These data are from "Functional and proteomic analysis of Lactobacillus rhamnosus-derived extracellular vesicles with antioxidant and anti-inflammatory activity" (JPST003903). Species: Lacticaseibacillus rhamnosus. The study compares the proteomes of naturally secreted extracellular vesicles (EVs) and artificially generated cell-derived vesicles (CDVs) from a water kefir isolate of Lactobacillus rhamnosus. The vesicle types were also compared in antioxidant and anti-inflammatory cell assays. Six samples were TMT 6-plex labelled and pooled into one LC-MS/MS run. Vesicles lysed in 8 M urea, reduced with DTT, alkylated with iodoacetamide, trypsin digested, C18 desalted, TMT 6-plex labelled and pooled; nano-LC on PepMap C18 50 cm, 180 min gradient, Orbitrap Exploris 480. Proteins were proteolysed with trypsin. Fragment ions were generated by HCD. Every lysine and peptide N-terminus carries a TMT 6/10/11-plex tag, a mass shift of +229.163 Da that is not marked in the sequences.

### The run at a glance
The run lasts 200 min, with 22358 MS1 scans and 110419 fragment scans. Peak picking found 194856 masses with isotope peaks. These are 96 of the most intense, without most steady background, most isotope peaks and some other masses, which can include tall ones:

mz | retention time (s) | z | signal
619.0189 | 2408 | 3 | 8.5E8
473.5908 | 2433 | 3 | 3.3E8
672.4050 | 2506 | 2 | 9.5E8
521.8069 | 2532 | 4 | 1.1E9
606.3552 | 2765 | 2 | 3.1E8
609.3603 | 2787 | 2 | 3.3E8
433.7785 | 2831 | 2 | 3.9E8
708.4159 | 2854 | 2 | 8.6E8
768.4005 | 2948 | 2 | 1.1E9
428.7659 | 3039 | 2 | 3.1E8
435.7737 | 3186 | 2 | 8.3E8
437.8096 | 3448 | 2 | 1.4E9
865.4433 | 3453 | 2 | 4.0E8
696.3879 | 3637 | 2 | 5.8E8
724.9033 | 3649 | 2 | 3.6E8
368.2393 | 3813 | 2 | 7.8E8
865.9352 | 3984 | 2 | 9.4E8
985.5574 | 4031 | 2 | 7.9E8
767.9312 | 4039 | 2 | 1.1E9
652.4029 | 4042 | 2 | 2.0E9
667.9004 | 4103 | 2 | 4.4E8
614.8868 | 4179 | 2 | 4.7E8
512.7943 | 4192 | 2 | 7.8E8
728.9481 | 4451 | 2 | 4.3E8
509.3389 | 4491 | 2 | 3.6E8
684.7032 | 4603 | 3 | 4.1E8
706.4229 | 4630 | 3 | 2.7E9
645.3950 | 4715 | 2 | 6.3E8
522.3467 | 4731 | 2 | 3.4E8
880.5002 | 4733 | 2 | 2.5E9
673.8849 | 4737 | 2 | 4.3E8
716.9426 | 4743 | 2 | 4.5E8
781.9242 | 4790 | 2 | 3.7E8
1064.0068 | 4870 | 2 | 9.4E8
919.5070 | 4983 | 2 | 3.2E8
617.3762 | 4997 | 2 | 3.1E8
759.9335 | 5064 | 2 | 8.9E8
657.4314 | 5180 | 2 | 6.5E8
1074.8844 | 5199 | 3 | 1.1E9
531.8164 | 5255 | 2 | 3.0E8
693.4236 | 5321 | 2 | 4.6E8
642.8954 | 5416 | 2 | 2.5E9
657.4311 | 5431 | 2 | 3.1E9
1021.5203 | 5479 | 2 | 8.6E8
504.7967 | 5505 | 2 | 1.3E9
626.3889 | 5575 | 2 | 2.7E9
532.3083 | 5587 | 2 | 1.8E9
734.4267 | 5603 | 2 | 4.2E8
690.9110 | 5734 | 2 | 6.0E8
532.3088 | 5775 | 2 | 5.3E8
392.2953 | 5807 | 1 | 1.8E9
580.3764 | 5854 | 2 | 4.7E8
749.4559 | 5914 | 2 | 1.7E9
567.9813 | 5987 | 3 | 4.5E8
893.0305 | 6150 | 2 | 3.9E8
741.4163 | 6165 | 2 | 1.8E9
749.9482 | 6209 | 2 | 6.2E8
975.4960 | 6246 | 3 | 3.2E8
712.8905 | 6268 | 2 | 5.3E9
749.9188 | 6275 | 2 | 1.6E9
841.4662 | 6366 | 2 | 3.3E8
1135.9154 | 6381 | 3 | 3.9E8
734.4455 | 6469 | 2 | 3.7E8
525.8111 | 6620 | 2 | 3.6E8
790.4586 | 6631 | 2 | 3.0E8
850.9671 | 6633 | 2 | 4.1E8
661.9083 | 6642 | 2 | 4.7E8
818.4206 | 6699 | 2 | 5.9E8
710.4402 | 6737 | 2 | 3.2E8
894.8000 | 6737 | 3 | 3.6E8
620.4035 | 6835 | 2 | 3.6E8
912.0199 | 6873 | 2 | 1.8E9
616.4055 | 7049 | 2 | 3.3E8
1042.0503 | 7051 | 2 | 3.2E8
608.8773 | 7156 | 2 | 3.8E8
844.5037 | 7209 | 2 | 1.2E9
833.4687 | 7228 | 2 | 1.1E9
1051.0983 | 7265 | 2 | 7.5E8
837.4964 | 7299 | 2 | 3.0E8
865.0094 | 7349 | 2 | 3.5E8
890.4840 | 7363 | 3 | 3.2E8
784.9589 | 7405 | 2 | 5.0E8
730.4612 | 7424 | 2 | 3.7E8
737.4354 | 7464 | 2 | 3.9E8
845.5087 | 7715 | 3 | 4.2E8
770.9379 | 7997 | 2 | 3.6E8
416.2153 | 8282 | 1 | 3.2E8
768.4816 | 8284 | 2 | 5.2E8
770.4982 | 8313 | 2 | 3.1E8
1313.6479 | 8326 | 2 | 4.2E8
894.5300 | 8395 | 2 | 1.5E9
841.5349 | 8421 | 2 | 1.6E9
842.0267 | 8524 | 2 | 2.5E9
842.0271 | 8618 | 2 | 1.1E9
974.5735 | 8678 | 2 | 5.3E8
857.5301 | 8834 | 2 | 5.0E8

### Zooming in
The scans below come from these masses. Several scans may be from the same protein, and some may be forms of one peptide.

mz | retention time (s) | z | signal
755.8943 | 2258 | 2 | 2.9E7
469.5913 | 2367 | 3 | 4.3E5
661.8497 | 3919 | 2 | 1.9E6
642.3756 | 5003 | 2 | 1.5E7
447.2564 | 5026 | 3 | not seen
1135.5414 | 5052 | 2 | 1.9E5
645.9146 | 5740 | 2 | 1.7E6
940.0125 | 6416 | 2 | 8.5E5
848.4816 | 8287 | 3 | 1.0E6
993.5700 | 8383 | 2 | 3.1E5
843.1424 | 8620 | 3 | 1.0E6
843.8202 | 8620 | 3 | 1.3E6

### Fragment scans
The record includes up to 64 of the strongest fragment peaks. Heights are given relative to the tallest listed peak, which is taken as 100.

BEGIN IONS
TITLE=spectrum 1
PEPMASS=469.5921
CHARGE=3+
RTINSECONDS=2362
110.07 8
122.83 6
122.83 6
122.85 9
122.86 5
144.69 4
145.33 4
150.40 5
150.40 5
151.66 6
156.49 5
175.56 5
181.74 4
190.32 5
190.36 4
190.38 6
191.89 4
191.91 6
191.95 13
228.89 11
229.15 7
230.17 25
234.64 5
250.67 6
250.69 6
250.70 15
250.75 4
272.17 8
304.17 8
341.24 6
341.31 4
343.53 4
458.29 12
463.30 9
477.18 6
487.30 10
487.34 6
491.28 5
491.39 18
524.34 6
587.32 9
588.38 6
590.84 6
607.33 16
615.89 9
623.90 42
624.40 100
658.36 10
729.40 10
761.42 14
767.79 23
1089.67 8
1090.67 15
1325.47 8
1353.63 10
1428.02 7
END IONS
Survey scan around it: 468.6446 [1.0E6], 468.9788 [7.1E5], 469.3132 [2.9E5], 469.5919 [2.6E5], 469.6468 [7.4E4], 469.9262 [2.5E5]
Peptide call: DLEAAAPTHPR
Est. probability: 90%
Source protein: Acetate kinase (ackA, A0AAP8IZ72)
Annotated peaks: y2 272.17, y5 607.33, y5^2 304.17, b2 458.29, b3 587.32, b4 658.36, b5 729.40, immonium H 110.07, cleaved tag 230.17

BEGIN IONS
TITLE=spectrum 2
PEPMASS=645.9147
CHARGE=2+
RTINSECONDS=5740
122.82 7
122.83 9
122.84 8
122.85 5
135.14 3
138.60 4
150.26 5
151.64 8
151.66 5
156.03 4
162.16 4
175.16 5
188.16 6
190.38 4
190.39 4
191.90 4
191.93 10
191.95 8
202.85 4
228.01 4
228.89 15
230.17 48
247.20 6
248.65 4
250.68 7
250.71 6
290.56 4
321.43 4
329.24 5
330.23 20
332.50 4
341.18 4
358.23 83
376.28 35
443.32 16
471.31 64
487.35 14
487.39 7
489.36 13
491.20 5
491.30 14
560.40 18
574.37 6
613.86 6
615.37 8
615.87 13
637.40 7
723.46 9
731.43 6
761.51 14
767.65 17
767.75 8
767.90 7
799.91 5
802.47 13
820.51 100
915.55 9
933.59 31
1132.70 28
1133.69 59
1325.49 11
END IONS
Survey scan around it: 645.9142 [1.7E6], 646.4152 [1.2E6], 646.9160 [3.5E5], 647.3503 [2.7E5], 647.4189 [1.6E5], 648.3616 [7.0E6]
Peptide call: QLPYAIK
Est. probability: 95%
Source protein: Diacylglycerol kinase family lipid kinase (HWN39_01665, A0A7Y7UI91)
Annotated peaks: y1 376.28, y2 489.36, y3 560.40, y4 723.46, y5 820.51, y6 933.59, b1 358.23, b2 471.31, b4 731.43, b5 802.47, b6 915.55, a1 330.23, a2 443.32, precursor-NH3^2 637.40, cleaved tag 230.17

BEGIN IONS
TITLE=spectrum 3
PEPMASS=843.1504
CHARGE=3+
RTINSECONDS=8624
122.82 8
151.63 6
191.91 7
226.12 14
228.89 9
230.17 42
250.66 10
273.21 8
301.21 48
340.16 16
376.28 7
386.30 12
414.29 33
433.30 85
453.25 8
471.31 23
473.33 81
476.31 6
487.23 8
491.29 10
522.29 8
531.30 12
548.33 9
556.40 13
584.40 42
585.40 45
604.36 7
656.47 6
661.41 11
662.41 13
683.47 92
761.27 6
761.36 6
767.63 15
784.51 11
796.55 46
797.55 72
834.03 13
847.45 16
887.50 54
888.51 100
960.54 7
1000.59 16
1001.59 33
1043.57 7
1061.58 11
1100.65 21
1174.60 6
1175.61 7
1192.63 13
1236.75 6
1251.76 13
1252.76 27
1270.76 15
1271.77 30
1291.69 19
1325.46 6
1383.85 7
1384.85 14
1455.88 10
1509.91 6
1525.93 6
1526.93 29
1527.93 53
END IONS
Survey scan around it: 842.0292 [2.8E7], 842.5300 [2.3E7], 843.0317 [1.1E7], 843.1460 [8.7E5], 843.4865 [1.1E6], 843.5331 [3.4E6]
Peptide call: FVQNELTMVPQNLTPIPK
Est. probability: 99%
Source protein: Probable transcriptional regulatory protein BWR10_04660 (BWR10_04660, A0A2A5L6V8)
Annotated peaks: y1 376.28, y2 473.33, y4 683.47, y5 784.51, y9 1236.75, b2 476.31, b3 604.36, b5 847.45, b6 960.54, b7 1061.58, b8 1192.63, b9 1291.69, b7-H2O 1043.57, b8-H2O 1174.60, PQN internal 340.16, PQNL internal 453.25, cleaved tag 230.17, b8-H2O isotope 1175.61

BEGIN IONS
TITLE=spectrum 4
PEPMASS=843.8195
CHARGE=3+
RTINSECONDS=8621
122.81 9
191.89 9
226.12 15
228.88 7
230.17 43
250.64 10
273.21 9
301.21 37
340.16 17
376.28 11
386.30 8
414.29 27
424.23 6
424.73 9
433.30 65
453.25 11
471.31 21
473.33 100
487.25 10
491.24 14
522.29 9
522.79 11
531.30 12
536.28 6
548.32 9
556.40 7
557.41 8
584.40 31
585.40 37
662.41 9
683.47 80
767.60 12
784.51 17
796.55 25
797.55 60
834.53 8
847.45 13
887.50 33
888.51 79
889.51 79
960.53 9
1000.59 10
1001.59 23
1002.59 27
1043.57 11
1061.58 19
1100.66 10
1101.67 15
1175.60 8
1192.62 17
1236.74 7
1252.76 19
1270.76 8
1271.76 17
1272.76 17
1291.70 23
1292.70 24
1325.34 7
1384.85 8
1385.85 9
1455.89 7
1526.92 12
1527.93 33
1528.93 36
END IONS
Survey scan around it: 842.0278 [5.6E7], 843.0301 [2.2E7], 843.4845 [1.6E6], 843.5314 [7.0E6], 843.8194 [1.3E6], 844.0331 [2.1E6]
Peptide call: FVQNELTMVPQNLTPIPK as its M+2 isotope
Est. probability: 98%
Source protein: Probable transcriptional regulatory protein BWR10_04660 (BWR10_04660, A0A2A5L6V8)
Annotated peaks: y1 376.28, y2 473.33, y4 683.47, y5 784.51, y9 1236.74, b5 847.45, b6 960.53, b7 1061.58, b8 1192.62, b9 1291.70, b7-H2O 1043.57, b8-NH3 1175.60, PQN internal 340.16, PQNL internal 453.25, cleaved tag 230.17, b9 isotope 1292.70

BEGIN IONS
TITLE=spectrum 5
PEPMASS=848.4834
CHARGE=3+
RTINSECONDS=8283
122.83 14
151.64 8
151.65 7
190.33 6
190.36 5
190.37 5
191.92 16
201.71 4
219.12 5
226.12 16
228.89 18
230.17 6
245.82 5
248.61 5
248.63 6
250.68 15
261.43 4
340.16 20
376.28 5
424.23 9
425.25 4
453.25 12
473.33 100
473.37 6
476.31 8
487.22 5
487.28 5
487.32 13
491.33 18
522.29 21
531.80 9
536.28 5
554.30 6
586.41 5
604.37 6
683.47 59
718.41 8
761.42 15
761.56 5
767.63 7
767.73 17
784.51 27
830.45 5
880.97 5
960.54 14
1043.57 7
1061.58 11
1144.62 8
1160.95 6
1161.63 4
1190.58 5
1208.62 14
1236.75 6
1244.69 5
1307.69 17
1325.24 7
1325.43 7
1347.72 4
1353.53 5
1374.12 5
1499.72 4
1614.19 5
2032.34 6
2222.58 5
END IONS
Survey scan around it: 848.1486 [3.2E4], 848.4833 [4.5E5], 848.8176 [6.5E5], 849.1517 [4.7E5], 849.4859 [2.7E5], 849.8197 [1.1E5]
Compared with scan 3, the neutral mass is about 16.00 Da heavier. Shared peaks include scan 3's b3, b6, b7, y1, y2, y4, y5 and y9. Shifted by that mass: that scan's b8 to 1208.62, b9 to 1307.69.
Peptide call: FVQNELTM(ox)VPQNLTPIPK
Est. probability: 99%
Source protein: Probable transcriptional regulatory protein BWR10_04660 (BWR10_04660, A0A2A5L6V8)
Annotated peaks: y1 376.28, y2 473.33, y3 586.41, y4 683.47, y5 784.51, y9 1236.75, b2 476.31, b3 604.37, b4 718.41, b6 960.54, b7 1061.58, b8 1208.62, b9 1307.69, b7-H2O 1043.57, b8-CH4SO 1144.62, PQ internal 226.12, PQN internal 340.16, PQNL internal 453.25, PQNLT internal 554.30, cleaved tag 230.17

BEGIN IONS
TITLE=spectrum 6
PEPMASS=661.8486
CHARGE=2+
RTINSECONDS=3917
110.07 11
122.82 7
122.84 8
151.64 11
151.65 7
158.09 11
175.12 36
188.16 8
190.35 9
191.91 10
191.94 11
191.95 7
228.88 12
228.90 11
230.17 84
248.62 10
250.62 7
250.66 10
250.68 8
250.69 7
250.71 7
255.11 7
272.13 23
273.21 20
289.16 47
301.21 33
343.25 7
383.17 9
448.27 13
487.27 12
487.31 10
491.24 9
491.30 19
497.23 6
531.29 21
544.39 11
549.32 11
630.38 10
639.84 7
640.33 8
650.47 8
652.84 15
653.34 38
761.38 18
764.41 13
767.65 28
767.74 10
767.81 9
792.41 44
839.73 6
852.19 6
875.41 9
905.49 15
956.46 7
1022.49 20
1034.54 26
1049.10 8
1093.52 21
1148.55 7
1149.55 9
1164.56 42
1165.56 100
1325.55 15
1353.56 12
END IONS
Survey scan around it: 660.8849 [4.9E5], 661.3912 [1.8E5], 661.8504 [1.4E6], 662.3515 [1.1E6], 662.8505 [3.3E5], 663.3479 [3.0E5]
Peptide call: AFTNEIENR
Est. probability: 99%
Source protein: Dihydroneopterin aldolase (CYJ91_12030, A0AAP8IZB9)
Annotated peaks: y1 175.12, y2 289.16, y4 531.29, y7 875.41, y8 1022.49, b1 301.21, b2 448.27, b3 549.32, b5 792.41, b6 905.49, b7 1034.54, y1-NH3 158.09, y2-NH3 272.13, a1 273.21, a5 764.41, precursor-H2O^2 652.84, precursor-NH3^2 653.34, cleaved tag 230.17

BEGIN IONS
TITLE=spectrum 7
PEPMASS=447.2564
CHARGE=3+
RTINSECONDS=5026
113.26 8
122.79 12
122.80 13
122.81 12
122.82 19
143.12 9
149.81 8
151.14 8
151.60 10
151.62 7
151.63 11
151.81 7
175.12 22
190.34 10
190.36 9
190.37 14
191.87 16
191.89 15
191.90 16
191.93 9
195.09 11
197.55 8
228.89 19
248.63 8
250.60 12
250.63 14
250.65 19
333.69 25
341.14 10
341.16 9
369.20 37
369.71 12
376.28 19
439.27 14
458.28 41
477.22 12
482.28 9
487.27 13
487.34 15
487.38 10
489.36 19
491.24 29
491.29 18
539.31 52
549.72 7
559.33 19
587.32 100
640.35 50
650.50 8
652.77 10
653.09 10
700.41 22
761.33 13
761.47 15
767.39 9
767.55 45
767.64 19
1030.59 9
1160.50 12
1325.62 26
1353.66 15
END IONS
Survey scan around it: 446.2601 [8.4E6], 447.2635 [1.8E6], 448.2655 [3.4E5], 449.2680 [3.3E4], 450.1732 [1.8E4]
Peptide call: LDEITGIGHR
Est. probability: 98%
Source protein: Acetate kinase (ackA, A0AAP8IZ72)
Annotated peaks: y1 175.12, y3 369.20, y4 482.28, y5 539.31, y6 640.35, b2 458.28, b3 587.32, b4 700.41, a3 559.33

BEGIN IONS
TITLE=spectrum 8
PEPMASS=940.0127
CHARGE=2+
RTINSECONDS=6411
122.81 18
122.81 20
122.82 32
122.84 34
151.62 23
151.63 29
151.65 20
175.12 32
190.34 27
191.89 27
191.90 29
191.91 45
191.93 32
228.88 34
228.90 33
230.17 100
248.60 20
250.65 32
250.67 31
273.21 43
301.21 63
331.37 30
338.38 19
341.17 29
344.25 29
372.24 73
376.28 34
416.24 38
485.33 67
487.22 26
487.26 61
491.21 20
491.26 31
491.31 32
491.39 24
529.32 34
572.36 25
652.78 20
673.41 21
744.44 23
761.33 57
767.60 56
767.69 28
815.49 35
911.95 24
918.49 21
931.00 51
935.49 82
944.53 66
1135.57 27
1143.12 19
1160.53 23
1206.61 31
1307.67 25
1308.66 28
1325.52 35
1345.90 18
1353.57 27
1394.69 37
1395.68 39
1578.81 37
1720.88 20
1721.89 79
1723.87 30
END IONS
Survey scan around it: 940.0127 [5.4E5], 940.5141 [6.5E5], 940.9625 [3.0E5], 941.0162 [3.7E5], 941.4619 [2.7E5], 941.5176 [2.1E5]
Peptide call: AALSTAAEPLSASSFAR
Est. probability: 99%
Source protein: Transcription repressor NadR (CYJ91_10205, A0AAP8J0C1)
Annotated peaks: y1 175.12, y9 935.49, y11 1135.57, y12 1206.61, y14 1394.69, y16 1578.81, b1 301.21, b2 372.24, b3 485.33, b4 572.36, b5 673.41, b6 744.44, b7 815.49, b8 944.53, a1 273.21, a2 344.25, precursor-H2O^2 931.00, cleaved tag 230.17, y14 isotope 1395.68

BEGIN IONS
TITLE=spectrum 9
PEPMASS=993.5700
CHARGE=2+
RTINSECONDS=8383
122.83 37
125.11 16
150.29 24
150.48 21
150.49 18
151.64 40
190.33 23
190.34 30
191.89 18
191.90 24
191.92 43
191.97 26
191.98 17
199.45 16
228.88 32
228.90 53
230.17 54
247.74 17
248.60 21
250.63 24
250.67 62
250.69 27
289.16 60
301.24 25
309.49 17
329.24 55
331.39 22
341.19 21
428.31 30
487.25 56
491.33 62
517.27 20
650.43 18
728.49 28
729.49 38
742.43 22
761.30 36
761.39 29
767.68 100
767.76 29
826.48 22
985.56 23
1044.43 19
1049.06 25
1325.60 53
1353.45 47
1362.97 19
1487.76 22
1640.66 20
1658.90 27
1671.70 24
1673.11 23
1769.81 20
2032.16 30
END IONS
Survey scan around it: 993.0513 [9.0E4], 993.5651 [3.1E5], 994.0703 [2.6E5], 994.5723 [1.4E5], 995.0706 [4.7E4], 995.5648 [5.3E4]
Peptide call: VVAGGELFSAPIVIDNR
Est. probability: 90%
Source protein: Acetate kinase (ackA, A0AAP8IZ72)
Annotated peaks: y2 289.16, y4 517.27, y7 826.48, b1 329.24, b2 428.31, b6 742.43, a1 301.24, cleaved tag 230.17

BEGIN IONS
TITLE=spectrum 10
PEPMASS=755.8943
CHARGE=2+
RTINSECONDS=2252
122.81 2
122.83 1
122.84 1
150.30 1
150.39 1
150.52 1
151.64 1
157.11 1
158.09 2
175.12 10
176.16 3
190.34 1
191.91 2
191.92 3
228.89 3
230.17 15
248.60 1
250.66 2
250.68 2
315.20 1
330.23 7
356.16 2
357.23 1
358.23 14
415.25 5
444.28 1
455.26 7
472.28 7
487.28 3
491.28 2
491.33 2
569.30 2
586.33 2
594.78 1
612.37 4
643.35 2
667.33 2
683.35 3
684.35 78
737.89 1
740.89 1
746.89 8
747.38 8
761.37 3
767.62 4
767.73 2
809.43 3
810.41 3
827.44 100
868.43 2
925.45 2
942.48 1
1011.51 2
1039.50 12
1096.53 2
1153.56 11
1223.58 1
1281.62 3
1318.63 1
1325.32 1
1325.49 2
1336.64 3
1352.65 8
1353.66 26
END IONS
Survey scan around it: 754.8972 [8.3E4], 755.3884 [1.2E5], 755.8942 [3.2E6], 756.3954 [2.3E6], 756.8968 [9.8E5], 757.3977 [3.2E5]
Peptide call: QGGPDPSGNPSLR
Est. probability: 99%
Source protein: Probable transcriptional regulatory protein BWR10_04660 (BWR10_04660, A0A2A5L6V8)
Annotated peaks: y1 175.12, y5 586.33, y6 643.35, y8 827.44, y11 1096.53, y12 1153.56, b1 358.23, b2 415.25, b5 684.35, b7 868.43, b8 925.45, b9 1039.50, b11 1223.58, y1-H2O 157.11, y1-NH3 158.09, y3-H2O 357.23, y4-NH3 455.26, y5-NH3 569.30, y8-H2O 809.43, y8-NH3 810.41, b5-NH3 667.33, a1 330.23, a3 444.28, a9 1011.51, precursor-H2O^2 746.89, precursor-NH3^2 747.38, PSGN internal 356.16, cleaved tag 230.17

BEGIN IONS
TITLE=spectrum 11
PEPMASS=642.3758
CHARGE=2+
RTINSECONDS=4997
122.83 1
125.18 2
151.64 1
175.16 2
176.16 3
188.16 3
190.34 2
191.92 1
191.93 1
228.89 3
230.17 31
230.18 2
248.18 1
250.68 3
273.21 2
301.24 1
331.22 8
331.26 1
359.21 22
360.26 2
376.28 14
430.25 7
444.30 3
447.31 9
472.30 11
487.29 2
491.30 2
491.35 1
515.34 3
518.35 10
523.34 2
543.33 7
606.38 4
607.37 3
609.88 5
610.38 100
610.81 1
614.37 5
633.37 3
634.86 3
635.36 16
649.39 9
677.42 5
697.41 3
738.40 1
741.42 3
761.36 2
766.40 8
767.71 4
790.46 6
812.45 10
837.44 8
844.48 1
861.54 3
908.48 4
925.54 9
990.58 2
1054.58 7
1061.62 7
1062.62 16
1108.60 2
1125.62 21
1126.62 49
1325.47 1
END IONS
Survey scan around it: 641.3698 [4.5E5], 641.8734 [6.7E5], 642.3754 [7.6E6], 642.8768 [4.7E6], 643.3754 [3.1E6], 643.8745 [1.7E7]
Peptide call: ELYMAAK
Est. probability: 99%
Source protein: Probable transcriptional regulatory protein BWR10_04660 (BWR10_04660, A0A2A5L6V8)
Annotated peaks: y1 376.28, y2 447.31, y3 518.35, y4 649.39, y5 812.45, y6 925.54, b1 359.21, b2 472.30, b3 635.36, b4 766.40, b5 837.44, b6 908.48, a1 331.22, a2 444.30, a3 607.37, a4 738.40, precursor-H2O^2 633.37, cleaved tag 230.17

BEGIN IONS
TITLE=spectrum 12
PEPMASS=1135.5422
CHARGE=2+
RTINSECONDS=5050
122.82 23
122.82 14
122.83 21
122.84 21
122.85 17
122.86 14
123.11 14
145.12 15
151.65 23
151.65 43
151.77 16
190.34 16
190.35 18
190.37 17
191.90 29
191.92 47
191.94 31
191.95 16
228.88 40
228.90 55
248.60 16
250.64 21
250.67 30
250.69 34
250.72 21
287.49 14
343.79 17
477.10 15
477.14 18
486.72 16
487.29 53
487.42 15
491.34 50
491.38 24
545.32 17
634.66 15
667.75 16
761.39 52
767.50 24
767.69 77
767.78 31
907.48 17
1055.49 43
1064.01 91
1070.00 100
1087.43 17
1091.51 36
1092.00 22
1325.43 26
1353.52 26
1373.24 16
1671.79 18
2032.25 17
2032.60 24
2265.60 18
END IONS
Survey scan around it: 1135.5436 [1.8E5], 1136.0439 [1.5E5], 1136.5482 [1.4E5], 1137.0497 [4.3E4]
Peptide call: unassigned

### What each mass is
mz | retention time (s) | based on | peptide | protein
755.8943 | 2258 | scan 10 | QGGPDPSGNPSLR | Probable transcriptional regulatory protein BWR10_04660 (A0A2A5L6V8)
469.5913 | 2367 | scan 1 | DLEAAAPTHPR | ackA
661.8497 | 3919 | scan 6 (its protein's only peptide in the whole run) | AFTNEIENR | Dihydroneopterin aldolase (A0AAP8IZB9) (rests on one peptide)
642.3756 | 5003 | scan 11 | ELYMAAK | Probable transcriptional regulatory protein BWR10_04660 (A0A2A5L6V8)
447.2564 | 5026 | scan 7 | LDEITGIGHR | ackA
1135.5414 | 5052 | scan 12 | no label | -
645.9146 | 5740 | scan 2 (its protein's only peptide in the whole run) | QLPYAIK | Diacylglycerol kinase family lipid kinase (A0A7Y7UI91) (rests on one peptide)
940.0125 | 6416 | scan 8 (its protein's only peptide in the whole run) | AALSTAAEPLSASSFAR | Transcription repressor NadR (A0AAP8J0C1) (rests on one peptide)
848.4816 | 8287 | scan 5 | FVQNELTM(ox)VPQNLTPIPK | Probable transcriptional regulatory protein BWR10_04660 (A0A2A5L6V8)
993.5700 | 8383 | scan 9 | VVAGGELFSAPIVIDNR | ackA
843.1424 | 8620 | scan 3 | FVQNELTMVPQNLTPIPK | Probable transcriptional regulatory protein BWR10_04660 (A0A2A5L6V8)
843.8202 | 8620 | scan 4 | FVQNELTMVPQNLTPIPK as its M+2 isotope | Probable transcriptional regulatory protein BWR10_04660 (A0A2A5L6V8)

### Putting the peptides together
- Scans 1, 7 and 9: 3 peptides of Acetate kinase (ackA, A0AAP8IZ72). These scans cover residues 79-105 and 284-294 of its 401 residues.
- Scans 3, 4, 5, 10 and 11: 3 peptides of Probable transcriptional regulatory protein BWR10_04660 (BWR10_04660, A0A2A5L6V8). These scans cover residues 31-50 and 195-212 of its 243 residues.